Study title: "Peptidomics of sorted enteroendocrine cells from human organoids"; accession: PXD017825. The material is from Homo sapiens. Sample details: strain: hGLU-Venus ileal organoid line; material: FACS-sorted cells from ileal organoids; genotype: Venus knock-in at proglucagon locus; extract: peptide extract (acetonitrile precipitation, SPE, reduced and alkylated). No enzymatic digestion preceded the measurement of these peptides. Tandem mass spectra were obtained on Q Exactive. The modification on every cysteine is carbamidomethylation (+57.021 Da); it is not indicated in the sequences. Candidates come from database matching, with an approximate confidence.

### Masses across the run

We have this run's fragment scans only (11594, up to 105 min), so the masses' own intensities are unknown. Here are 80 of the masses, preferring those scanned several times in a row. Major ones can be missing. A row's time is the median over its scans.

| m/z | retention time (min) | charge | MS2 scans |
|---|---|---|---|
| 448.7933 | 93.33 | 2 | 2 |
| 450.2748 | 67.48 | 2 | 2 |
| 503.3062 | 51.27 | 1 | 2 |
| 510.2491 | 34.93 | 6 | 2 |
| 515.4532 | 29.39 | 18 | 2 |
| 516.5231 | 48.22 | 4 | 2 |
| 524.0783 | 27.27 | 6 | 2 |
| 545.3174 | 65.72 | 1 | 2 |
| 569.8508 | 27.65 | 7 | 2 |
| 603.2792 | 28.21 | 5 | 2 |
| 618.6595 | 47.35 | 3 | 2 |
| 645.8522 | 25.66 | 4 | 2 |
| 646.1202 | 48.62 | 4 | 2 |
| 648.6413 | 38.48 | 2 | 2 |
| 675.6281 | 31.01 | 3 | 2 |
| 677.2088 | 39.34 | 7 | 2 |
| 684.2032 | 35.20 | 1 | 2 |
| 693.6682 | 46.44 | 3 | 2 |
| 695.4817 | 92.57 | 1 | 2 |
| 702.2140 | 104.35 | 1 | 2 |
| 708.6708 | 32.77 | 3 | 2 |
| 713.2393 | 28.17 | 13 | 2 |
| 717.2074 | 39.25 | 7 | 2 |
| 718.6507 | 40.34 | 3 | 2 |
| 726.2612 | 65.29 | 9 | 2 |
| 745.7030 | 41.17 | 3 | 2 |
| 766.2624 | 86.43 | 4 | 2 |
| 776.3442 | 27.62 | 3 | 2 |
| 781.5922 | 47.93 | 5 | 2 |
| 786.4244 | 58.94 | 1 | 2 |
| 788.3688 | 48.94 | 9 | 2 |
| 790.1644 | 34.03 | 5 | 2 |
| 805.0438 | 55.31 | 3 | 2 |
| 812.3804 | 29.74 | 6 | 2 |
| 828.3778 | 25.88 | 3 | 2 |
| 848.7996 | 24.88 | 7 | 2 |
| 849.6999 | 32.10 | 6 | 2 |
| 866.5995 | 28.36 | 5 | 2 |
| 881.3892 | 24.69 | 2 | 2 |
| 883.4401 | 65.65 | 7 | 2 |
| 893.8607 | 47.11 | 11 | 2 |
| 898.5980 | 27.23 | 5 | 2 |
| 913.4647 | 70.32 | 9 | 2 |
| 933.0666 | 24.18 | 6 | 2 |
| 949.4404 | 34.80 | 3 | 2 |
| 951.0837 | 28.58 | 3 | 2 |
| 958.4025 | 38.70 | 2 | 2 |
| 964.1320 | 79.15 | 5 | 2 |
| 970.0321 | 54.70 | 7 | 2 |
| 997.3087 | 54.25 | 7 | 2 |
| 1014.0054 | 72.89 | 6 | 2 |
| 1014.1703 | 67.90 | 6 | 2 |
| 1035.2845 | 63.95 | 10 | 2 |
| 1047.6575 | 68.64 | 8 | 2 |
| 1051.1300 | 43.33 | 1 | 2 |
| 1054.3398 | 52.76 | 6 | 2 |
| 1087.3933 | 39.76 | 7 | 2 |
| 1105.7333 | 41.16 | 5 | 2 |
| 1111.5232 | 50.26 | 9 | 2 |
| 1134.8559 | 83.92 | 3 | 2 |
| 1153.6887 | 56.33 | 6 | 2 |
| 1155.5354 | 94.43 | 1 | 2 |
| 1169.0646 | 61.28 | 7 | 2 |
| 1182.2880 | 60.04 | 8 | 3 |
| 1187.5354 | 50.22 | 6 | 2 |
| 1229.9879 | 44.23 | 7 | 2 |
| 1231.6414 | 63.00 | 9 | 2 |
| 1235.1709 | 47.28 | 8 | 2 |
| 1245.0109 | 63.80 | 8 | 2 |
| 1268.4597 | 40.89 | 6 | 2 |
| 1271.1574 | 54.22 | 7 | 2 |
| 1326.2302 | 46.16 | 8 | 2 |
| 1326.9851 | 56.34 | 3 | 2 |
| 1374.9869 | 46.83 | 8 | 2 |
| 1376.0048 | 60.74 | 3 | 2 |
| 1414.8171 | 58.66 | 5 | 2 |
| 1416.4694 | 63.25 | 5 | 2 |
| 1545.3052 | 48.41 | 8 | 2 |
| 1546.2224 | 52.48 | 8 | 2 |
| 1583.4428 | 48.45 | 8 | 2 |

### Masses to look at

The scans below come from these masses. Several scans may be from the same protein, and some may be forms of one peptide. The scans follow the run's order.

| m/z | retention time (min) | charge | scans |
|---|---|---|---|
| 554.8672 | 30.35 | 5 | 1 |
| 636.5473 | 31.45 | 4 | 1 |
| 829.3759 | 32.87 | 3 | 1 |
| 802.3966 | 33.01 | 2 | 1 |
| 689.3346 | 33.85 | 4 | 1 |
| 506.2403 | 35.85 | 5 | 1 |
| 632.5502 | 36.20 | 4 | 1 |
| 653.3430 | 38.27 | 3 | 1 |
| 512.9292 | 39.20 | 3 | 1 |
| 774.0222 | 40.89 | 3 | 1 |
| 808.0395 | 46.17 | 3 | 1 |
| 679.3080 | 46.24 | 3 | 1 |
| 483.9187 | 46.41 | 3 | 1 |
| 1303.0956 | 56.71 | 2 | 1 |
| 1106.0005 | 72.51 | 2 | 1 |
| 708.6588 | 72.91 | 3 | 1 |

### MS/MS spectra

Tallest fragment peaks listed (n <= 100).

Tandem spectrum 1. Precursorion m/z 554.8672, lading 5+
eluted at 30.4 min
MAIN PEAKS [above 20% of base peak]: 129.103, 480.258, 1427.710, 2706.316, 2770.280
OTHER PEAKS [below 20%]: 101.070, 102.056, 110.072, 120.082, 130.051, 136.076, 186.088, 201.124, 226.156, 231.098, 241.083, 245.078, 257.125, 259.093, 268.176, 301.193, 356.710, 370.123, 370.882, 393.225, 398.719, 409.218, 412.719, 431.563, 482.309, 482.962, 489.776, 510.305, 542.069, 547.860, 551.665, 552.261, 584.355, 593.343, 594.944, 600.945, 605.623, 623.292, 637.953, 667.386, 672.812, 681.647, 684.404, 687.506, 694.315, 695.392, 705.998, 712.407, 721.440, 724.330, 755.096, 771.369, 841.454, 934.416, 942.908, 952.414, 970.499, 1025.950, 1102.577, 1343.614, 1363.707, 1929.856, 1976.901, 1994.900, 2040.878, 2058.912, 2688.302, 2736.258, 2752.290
Annotation:
393.225  y3
480.258  y4
593.343  y5
721.440  y6
1427.710  y12
600.945  y15 3+
1929.856  y16
2058.912  y17
584.355  b5
712.407  b6
356.710  b6 2+
841.454  b7
970.499  b8
1343.614  b11
1363.707  y12-CH4SO
1994.900  y17-CH4SO
268.176  b2-NH3
510.305  b4-NH3
695.392  b6-NH3
412.719  b7-NH3 2+
542.069  parent-CH4SO 5+
101.070  imm(Q)
102.056  imm(E)
120.082  imm(F)
Peptide call: KRLEGQEEEEDNRDSSM(+15.99)KLSFRA [probable, 90%]
From: Chromogranin-A (CHGA, P10645)

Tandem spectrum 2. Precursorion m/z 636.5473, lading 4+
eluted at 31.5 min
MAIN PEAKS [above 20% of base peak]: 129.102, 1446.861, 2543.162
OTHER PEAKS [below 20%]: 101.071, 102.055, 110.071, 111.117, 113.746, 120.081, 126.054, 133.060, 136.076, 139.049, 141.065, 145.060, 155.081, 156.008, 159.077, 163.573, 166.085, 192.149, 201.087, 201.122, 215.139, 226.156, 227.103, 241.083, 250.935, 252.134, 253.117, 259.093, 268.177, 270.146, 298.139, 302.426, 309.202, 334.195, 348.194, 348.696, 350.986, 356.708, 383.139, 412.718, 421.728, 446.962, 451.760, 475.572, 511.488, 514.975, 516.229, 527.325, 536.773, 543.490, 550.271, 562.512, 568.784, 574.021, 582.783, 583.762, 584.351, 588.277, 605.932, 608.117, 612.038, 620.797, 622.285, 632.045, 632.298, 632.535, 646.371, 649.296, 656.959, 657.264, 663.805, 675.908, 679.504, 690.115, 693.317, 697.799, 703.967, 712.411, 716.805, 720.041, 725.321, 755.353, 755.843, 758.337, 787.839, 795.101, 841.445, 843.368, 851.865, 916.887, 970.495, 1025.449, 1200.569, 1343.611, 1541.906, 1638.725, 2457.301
Against scan 1, this peptide measures about 227.14 Da lighter. The peaks in common include that scan's b5, b6, b6 2+, b7, b8 and b11. Shifted by that mass: scan 1's y3 to 166.085 (y1 here), y4 to 253.117 (y2 here), y12 to 1200.569 (y10 here).
Annotation:
166.085  y1
253.117  y2
1200.569  y10
851.865  y14 2+
527.325  b4
584.351  b5
712.411  b6
356.708  b6 2+
841.445  b7
970.495  b8
550.271  b9 2+
1343.611  b11
605.932  b15 3+
1025.449  b17 2+
348.194  y3-H2O
649.296  y11-H2O 2+
1638.725  y14-CH4SO
843.368  y14-NH3 2+
268.177  b2-NH3
412.718  b7-NH3 2+
663.805  b11-NH3 2+
632.045  parent-H2O 4+
632.298  parent-NH3 4+
2543.162  parent
101.071  imm(Q)
102.055  imm(E)
120.081  imm(F)
Peptide call: KRLEGQEEEEDNRDSSM(+15.99)KLSF [confident, 99%]
From: Chromogranin-A (CHGA, P10645)

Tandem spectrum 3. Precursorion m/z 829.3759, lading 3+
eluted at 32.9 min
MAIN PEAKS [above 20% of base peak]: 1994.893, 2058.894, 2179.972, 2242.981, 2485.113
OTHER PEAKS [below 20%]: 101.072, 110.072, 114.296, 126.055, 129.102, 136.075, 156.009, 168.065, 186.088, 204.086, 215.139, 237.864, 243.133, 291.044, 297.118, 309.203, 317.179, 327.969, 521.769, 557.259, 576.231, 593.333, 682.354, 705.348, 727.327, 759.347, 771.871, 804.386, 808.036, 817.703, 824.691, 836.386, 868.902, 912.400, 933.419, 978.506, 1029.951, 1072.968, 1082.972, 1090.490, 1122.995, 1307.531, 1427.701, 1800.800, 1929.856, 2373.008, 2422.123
Relative to scan 1, the neutral mass is about 284.19 Da lighter. Recurring here: scan 1's y5, y12, y16 and y17. Moved by the same mass: scan 1's b7 to 557.259 (b5 here).
Annotation:
593.333  y5
521.769  y9 2+
1427.701  y12
771.871  y13 2+
836.386  y14 2+
1800.800  y15
1929.856  y16
2058.894  y17
1029.951  y17 2+
2373.008  y20
243.133  b2
557.259  b5
705.348  y12-H2O 2+
804.386  y14-CH4SO 2+
1994.893  y17-CH4SO
2179.972  y19-CH4SO
215.139  a2
808.036  parent-CH4SO 3+
101.072  imm(Q)
Peptide call: LEGQEEEEDNRDSSM(+15.99)KLSFRA [confident, 99%]
From: Chromogranin-A (CHGA, P10645)

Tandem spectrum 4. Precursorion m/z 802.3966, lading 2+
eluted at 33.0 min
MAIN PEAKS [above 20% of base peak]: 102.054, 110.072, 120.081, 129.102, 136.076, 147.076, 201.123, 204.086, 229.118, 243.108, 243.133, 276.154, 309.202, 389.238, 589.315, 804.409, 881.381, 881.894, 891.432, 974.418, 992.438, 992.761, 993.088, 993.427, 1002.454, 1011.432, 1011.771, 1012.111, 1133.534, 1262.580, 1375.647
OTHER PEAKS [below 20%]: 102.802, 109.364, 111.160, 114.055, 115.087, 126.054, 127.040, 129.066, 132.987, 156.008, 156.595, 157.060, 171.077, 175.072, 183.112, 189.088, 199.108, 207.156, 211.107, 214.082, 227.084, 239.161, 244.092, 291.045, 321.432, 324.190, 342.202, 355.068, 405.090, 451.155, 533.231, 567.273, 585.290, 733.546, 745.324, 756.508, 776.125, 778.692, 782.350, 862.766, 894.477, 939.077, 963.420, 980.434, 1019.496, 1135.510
Annotation:
276.154  y2
389.238  y3
589.315  y5
804.409  y7
891.432  y8
1019.496  y9
1133.534  y10
567.273  y10 2+
1262.580  y11
1375.647  y12
229.118  b2
342.202  b3
585.290  b5
1002.454  y9-NH3
211.107  b2-H2O
324.190  b3-H2O
102.054  a1
201.123  a2
Peptide call: EVLENQSSQAELKE [confident, 99%]
From: Chromogranin-A (CHGA, P10645)

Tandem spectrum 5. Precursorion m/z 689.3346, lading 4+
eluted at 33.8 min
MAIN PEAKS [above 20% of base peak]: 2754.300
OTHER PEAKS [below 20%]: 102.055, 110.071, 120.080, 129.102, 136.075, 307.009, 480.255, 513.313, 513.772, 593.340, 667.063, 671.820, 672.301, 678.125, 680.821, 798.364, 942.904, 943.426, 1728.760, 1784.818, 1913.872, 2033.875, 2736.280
Compared with scan 1, the neutral mass is about 15.99 Da lighter. Recurring here: scan 1's y4 and y5. Moved by the same mass: scan 1's y16 to 1913.872.
Annotation:
480.255  y4
593.340  y5
513.772  y9 2+
1784.818  y15
1913.872  y16
672.301  b11 2+
1728.760  b14
2033.875  b17
798.364  b13-H2O 2+
942.904  b16-H2O 2+
2754.300  parent
102.055  imm(E)
120.080  imm(F)
Peptide call: KRLEGQEEEEDNRDSSMKLSFRA [probable, 90%]
From: Chromogranin-A (CHGA, P10645)

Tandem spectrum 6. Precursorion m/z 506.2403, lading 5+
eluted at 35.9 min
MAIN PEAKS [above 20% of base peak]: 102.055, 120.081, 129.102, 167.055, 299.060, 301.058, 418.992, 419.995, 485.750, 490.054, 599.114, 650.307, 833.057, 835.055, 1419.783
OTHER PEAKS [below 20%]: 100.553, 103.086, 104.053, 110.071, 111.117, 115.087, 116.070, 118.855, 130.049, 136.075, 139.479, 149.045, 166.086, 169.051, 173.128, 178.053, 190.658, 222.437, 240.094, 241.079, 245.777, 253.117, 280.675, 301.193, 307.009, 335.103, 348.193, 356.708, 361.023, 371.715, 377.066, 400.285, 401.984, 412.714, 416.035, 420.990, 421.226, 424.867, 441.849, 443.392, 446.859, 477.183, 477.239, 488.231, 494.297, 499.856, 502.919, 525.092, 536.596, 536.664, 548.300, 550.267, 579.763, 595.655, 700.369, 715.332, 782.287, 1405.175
Compared with scan 2, this peptide measures about 15.99 Da lighter. The peaks in common include that scan's b6 2+, b9 2+, y1 and y2.
Annotation:
166.086  y1
253.117  y2
494.297  y4
650.307  y11 2+
356.708  b6 2+
421.226  b7 2+
485.750  b8 2+
550.267  b9 2+
348.193  y3-H2O
412.714  b7-NH3 2+
477.239  b8-NH3 2+
102.055  imm(E)
104.053  imm(M)
120.081  imm(F)
Peptide call: KRLEGQEEEEDNRDSSMKLSF [probable, 90%]
From: Chromogranin-A (CHGA, P10645)

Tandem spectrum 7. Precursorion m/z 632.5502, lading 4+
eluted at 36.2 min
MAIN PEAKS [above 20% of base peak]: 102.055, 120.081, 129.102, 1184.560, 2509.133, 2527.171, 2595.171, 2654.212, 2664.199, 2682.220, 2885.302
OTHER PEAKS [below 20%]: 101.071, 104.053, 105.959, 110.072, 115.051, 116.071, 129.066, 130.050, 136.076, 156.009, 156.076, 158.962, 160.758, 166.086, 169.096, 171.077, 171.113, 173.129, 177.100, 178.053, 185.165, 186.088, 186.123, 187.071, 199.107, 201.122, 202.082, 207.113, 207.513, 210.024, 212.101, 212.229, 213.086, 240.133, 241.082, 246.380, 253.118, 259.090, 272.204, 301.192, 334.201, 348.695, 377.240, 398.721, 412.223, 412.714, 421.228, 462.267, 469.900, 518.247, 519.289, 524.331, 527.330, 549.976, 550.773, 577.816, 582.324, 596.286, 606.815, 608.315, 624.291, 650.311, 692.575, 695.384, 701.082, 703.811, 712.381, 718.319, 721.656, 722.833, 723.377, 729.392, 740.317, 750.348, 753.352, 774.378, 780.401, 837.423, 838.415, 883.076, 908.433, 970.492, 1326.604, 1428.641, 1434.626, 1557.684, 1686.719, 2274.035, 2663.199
The same neutral mass as scan 6, at another charge and at about the same time. The peaks in common include that scan's b7 2+, y1, y2 and y11 2+.
Annotation:
166.086  y1
253.118  y2
712.381  y6
1184.560  y10
650.311  y11 2+
1428.641  y12
1557.684  y13
1686.719  y14
527.330  b4
421.228  b7 2+
970.492  b8
608.315  y5-NH3
695.384  b6-NH3
412.223  b7-H2O 2+
412.714  b7-NH3 2+
2527.171  parent
101.071  imm(Q)
102.055  imm(E)
104.053  imm(M)
120.081  imm(F)
Peptide call: KRLEGQEEEEDNRDSSMKLSF [probable, 90%]
From: Chromogranin-A (CHGA, P10645)

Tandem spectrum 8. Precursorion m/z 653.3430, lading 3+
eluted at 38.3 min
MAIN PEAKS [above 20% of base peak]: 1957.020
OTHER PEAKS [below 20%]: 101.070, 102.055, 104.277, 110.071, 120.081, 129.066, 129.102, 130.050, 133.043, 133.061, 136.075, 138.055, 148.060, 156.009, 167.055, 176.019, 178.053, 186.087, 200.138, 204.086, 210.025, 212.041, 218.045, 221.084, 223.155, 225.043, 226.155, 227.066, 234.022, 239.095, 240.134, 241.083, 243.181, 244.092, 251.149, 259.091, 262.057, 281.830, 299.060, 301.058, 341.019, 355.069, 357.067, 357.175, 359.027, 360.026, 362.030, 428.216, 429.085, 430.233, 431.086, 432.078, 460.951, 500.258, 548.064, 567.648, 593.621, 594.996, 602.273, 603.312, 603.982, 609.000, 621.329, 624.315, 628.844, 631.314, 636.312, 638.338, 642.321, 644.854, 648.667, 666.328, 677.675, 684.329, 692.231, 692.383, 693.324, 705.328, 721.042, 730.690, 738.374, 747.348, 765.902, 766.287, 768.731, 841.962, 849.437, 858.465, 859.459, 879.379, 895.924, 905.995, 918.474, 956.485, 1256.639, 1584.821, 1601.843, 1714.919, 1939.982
Annotation:
148.060  y1
859.459  y7
430.233  y7 2+
765.902  y13 2+
1601.843  y14
1714.919  y15
244.092  b2
357.175  b3
428.216  b4
692.383  b12 2+
841.962  b15 2+
905.995  b16 2+
130.050  y1-H2O
259.091  y2-NH3
1256.639  y11-NH3
1584.821  y14-NH3
227.066  b2-NH3
101.070  imm(Q)
102.055  imm(E)
Peptide call: DQLAKELTAEKRLEGQE [probable, 90%]
From: Chromogranin-A (CHGA, P10645)

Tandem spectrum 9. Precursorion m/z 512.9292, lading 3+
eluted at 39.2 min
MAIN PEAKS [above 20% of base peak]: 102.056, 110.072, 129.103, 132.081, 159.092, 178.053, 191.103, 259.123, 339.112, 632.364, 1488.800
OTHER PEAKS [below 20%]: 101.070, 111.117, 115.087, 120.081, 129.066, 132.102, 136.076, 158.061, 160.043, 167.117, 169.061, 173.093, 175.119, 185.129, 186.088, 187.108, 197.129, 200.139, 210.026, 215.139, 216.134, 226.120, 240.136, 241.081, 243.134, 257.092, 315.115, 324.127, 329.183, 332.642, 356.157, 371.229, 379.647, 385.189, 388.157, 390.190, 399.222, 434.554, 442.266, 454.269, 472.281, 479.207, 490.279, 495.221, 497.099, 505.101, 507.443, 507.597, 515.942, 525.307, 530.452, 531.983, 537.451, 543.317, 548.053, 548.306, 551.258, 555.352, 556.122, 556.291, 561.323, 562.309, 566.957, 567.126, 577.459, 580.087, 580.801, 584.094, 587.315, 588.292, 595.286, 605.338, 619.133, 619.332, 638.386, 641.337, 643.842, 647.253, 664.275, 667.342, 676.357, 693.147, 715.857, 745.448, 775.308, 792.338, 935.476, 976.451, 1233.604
Annotation:
191.103  y2
561.323  y5
632.364  y6
745.448  y7
664.275  b5
332.642  b5 2+
792.338  b6
976.451  b8
1233.604  b10
173.093  y2-H2O
543.317  y5-H2O
667.342  y12-NH3 2+
385.189  b3-NH3
647.253  b5-NH3
324.127  b5-NH3 2+
775.308  b6-NH3
388.157  b6-NH3 2+
715.857  b12-NH3 2+
329.183  int AKE
371.229  int KEL
442.266  int LAKE
101.070  imm(Q)
102.056  imm(E)
159.092  imm(W)
Peptide call: WSKM(+15.99)DQLAKELTA [confident, 98%]
From: Chromogranin-A (CHGA, P10645)

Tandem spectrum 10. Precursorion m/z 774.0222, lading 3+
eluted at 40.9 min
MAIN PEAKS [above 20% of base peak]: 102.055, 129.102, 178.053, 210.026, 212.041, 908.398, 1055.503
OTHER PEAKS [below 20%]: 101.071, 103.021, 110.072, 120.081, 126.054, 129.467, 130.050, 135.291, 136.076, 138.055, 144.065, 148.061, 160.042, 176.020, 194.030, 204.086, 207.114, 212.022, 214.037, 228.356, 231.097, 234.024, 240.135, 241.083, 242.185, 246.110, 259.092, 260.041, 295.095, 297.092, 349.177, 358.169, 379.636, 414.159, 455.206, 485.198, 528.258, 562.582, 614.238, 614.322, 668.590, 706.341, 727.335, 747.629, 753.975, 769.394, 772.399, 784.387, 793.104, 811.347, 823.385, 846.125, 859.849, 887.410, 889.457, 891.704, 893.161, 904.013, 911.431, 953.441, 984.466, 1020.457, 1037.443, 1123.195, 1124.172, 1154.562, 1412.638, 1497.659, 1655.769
Annotation:
148.061  y1
295.095  y2
811.347  y7
908.398  y8
1037.443  y9
414.159  b4
485.198  b5
614.238  b6
727.335  b7
984.466  b9
1055.503  b10
528.258  b10 2+
1154.562  b11
1412.638  b13
130.050  y1-H2O
231.097  y2-CH4SO
101.071  imm(Q)
102.055  imm(E)
Peptide call: (-17.03)-QSSQAELKEAVEEPSSKDVM(+15.99)E [confident, 99%]
From: Chromogranin-A (CHGA, P10645)

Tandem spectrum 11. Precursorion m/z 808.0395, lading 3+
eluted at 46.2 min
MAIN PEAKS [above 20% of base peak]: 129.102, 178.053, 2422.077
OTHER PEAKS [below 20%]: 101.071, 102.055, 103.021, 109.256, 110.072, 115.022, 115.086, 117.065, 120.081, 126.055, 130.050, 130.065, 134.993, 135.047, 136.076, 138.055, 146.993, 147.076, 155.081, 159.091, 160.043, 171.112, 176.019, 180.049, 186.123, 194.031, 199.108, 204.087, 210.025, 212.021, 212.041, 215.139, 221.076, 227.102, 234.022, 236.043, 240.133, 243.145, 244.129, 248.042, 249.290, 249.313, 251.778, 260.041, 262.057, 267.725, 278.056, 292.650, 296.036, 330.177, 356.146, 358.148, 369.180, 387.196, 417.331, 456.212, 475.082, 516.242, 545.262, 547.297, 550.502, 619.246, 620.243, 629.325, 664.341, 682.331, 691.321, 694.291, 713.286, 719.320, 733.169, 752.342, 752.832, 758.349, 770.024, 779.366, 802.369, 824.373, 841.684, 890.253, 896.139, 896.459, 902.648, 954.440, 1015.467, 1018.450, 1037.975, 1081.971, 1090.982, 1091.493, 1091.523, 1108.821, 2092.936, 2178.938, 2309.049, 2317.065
Annotation:
221.076  y2
1018.450  y16 2+
2092.936  y17
770.024  y19 3+
243.145  b3
330.177  b4
387.196  b5
516.242  b6
629.325  b7
1015.467  b10
2317.065  b20
1037.975  y17-H2O 2+
1081.971  y18-NH3 2+
802.369  parent-NH3 3+
101.071  imm(Q)
102.055  imm(E)
159.091  imm(W)
Peptide call: GGKSGELEQEEERLSKEWEDS [probable, 90%]
From: Chromogranin-A (CHGA, P10645)

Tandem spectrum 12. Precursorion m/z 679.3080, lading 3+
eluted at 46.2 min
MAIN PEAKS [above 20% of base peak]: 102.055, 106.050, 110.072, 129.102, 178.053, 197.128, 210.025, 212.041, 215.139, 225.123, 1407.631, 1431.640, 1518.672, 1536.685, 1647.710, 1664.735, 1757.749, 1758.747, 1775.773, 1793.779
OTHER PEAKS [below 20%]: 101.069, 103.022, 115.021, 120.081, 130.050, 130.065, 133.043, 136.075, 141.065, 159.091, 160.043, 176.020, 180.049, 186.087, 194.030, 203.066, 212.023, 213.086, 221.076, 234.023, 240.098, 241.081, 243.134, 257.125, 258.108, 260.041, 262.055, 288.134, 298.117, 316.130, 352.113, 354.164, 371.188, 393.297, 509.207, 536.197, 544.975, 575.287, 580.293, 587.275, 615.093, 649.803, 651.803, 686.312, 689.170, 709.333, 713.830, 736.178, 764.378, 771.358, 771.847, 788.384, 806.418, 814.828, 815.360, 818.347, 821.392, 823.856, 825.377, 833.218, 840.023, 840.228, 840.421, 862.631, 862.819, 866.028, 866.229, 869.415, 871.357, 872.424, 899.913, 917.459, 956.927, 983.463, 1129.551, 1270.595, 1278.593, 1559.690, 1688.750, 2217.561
Annotation:
106.050  y1
221.076  y2
536.197  y4
1278.593  y10
1407.631  y11
1536.685  y12
1664.735  y13
1793.779  y14
243.134  b2
203.066  y2-H2O
1518.672  y12-H2O
1647.710  y13-NH3
1775.773  y14-H2O
225.123  b2-H2O
354.164  b3-H2O
899.913  b14-NH3 2+
956.927  b15-H2O 2+
102.055  a1
215.139  a2
240.098  int EQ-H2O
258.108  int EQ
288.134  int EW-CO
298.117  int EW-H2O
316.130  int EW
101.069  imm(Q)
159.091  imm(W)
Peptide call: ELEQEEERLSKEWEDS [confident, 99%]
From: Chromogranin-A (CHGA, P10645)

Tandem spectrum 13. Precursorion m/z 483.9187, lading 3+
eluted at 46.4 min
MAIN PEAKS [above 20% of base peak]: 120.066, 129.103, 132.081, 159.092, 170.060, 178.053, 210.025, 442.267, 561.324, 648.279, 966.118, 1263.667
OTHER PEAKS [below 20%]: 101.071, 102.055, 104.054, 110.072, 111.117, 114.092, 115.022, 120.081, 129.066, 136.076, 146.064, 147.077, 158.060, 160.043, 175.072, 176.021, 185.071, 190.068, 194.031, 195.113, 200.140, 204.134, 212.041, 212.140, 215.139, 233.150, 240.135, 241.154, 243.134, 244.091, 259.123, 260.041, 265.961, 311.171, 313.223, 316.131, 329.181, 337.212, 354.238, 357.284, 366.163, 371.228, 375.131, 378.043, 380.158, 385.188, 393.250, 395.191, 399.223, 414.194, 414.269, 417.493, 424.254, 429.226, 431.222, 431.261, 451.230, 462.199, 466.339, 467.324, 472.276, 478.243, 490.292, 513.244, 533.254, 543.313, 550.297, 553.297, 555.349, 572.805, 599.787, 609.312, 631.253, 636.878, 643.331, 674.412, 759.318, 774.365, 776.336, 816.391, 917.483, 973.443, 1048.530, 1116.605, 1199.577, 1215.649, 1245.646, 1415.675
Annotation:
120.066  y1
233.150  y2
490.292  y4
561.324  y5
674.412  y6
917.483  y8
1048.530  y9
1263.667  y11
533.254  b4
648.279  b5
776.336  b6
609.312  b10 2+
102.055  y1-H2O
215.139  y2-H2O
472.276  y4-H2O
543.313  y5-H2O
1245.646  y11-H2O
385.188  b3-NH3
631.253  b5-NH3
316.131  b5-NH3 2+
759.318  b6-NH3
380.158  b6-NH3 2+
1199.577  b10-H2O
478.243  parent-NH3 3+
311.171  int AKE-H2O
313.223  int LAK
329.181  int AKE
371.228  int KEL
375.131  int MDQ
442.267  int LAKE
462.199  int SKMD
101.071  imm(Q)
104.054  imm(M)
159.092  imm(W)
Peptide call: WSKMDQLAKELT [confident, 99%]
From: Chromogranin-A (CHGA, P10645)

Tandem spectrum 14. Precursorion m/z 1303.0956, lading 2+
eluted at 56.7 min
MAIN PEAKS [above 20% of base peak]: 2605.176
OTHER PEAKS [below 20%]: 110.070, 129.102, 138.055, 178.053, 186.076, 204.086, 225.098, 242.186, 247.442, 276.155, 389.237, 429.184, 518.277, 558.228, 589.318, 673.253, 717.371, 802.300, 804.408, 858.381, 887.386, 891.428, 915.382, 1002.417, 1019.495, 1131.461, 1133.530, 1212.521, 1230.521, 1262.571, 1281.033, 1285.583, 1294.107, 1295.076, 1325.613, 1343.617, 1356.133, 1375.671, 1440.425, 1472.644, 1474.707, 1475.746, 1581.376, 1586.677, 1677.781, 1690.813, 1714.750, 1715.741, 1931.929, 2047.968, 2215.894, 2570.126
Compared with scan 4, this peptide measures about 1001.40 Da heavier. The peaks in common include scan 4's y3, y5, y7, y8, y9, y10, y11 and y12. Shifted by that mass: that scan's b2 to 1230.521 (b11 here), b3 to 1343.617 (b12 here), b5 to 1586.677 (b14 here).
Annotation:
276.155  y2
389.237  y3
518.277  y4
589.318  y5
717.371  y6
804.408  y7
891.428  y8
1019.495  y9
1133.530  y10
1262.571  y11
1375.671  y12
1690.813  y15
2047.968  y18
225.098  b2
429.184  b4
558.228  b5
673.253  b6
802.300  b7
915.382  b8
1002.417  b9
1131.461  b10
1230.521  b11
1343.617  b12
1472.644  b13
1586.677  b14
1714.750  b15
1212.521  b11-H2O
1325.613  b12-H2O
887.386  a8
1294.107  parent-H2O 2+
2605.176  parent
110.070  imm(H)
1715.741  b15 M+1
Peptide call: HSGFEDELSEVLENQSSQAELKE [confident, 99%]
From: Chromogranin-A (CHGA, P10645)

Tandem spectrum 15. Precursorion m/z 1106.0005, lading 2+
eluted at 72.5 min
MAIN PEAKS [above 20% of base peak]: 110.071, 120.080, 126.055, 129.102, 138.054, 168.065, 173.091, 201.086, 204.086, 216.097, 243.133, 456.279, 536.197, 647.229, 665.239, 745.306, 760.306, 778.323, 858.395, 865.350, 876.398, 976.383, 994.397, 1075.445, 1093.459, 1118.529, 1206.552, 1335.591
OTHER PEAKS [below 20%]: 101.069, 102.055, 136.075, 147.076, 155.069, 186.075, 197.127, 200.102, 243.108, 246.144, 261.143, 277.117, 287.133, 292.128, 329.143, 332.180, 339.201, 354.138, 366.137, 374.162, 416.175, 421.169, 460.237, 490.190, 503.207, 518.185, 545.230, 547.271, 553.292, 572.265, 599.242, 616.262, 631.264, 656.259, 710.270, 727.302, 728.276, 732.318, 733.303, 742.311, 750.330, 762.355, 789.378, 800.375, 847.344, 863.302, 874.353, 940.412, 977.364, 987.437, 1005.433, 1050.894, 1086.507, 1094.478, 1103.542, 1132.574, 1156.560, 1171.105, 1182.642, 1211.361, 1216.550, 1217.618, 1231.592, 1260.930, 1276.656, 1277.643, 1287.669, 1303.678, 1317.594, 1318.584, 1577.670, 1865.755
Annotation:
261.143  y2
332.180  y3
460.237  y4
547.271  y5
762.355  y7
876.398  y8
1118.529  y10
292.128  b3
421.169  b4
536.197  b5
665.239  b6
778.323  b7
865.350  b8
994.397  b9
1093.459  b10
1206.552  b11
1335.591  b12
243.133  y2-H2O
858.395  y8-H2O
987.437  y9-H2O
518.185  b5-H2O
647.229  b6-H2O
760.306  b7-H2O
847.344  b8-H2O
976.383  b9-H2O
1075.445  b10-H2O
750.330  a7
287.133  int SQA
329.143  int QAE
416.175  int SQAE
101.069  imm(Q)
102.055  imm(E)
120.080  imm(F)
Peptide call: SGFEDELSEVLENQSSQAEL [confident, 99%]
From: Chromogranin-A (CHGA, P10645)

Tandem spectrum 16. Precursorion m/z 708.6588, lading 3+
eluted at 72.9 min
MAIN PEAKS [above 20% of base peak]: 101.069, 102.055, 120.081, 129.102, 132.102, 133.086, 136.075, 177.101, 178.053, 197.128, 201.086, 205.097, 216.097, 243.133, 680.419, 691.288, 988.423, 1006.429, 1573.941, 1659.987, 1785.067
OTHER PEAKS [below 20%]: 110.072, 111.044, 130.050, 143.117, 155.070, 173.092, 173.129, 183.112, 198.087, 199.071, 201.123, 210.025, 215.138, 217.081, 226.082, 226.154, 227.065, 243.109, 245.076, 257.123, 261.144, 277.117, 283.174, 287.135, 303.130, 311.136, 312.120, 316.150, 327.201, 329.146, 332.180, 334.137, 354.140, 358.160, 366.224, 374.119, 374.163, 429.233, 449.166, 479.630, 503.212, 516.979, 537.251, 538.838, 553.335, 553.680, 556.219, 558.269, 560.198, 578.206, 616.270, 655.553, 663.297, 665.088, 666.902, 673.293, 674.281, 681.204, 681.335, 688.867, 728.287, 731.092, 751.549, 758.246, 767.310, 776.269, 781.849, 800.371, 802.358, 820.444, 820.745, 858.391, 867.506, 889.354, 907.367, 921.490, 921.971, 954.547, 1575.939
Compared with scan 15, this peptide measures about 87.03 Da lighter. Recurring here: that scan's y2 and y3. Shifted by that mass: scan 15's b3 to 205.097 (b2 here), b4 to 334.137 (b3 here), b5 to 449.166 (b4 here), b6 to 578.206 (b5 here), b7 to 691.288 (b6 here).
Annotation:
132.102  y1
261.144  y2
332.180  y3
205.097  b2
334.137  b3
449.166  b4
578.206  b5
691.288  b6
907.367  b8
1006.429  b9
243.133  y2-H2O
858.391  y8-H2O
560.198  b5-H2O
889.354  b8-H2O
988.423  b9-H2O
177.101  a2
663.297  a6
287.135  int SQA
303.130  int QSS
311.136  int QAE-H2O
316.150  int SEV
329.146  int QAE
358.160  int DEL
374.119  int EDE
374.163  int SSQA
429.233  int LSEV
101.069  imm(Q)
102.055  imm(E)
120.081  imm(F)
Peptide call: GFEDELSEVLENQSSQAEL [confident, 99%]
From: Chromogranin-A (CHGA, P10645)

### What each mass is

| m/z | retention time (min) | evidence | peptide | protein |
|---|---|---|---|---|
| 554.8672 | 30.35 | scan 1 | KRLEGQEEEEDNRDSSM(+15.99)KLSFRA | CHGA |
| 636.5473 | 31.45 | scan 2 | KRLEGQEEEEDNRDSSM(+15.99)KLSF | CHGA |
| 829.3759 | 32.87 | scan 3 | LEGQEEEEDNRDSSM(+15.99)KLSFRA | CHGA |
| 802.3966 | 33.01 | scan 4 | EVLENQSSQAELKE | CHGA |
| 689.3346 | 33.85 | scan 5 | KRLEGQEEEEDNRDSSMKLSFRA | CHGA |
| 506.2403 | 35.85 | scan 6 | KRLEGQEEEEDNRDSSMKLSF | CHGA |
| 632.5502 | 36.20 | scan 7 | KRLEGQEEEEDNRDSSMKLSF | CHGA |
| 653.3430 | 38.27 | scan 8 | DQLAKELTAEKRLEGQE | CHGA |
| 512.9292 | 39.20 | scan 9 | WSKM(+15.99)DQLAKELTA | CHGA |
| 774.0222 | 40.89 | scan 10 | (-17.03)-QSSQAELKEAVEEPSSKDVM(+15.99)E | CHGA |
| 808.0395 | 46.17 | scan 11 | GGKSGELEQEEERLSKEWEDS | CHGA |
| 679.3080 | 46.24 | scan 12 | ELEQEEERLSKEWEDS | CHGA |
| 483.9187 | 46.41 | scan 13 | WSKMDQLAKELT | CHGA |
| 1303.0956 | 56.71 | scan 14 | HSGFEDELSEVLENQSSQAELKE | CHGA |
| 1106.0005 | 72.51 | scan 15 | SGFEDELSEVLENQSSQAEL | CHGA |
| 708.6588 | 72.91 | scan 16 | GFEDELSEVLENQSSQAEL | CHGA |

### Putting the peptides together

- Scans 1, 2, 3, 4, 5, 6, 7, 8, 9, 10, 11, 12, 13, 14, 15 and 16: 13 peptides of Chromogranin-A (CHGA, P10645). These scans cover residues 97-131, 319-339 and 342-378 of its 457 residues.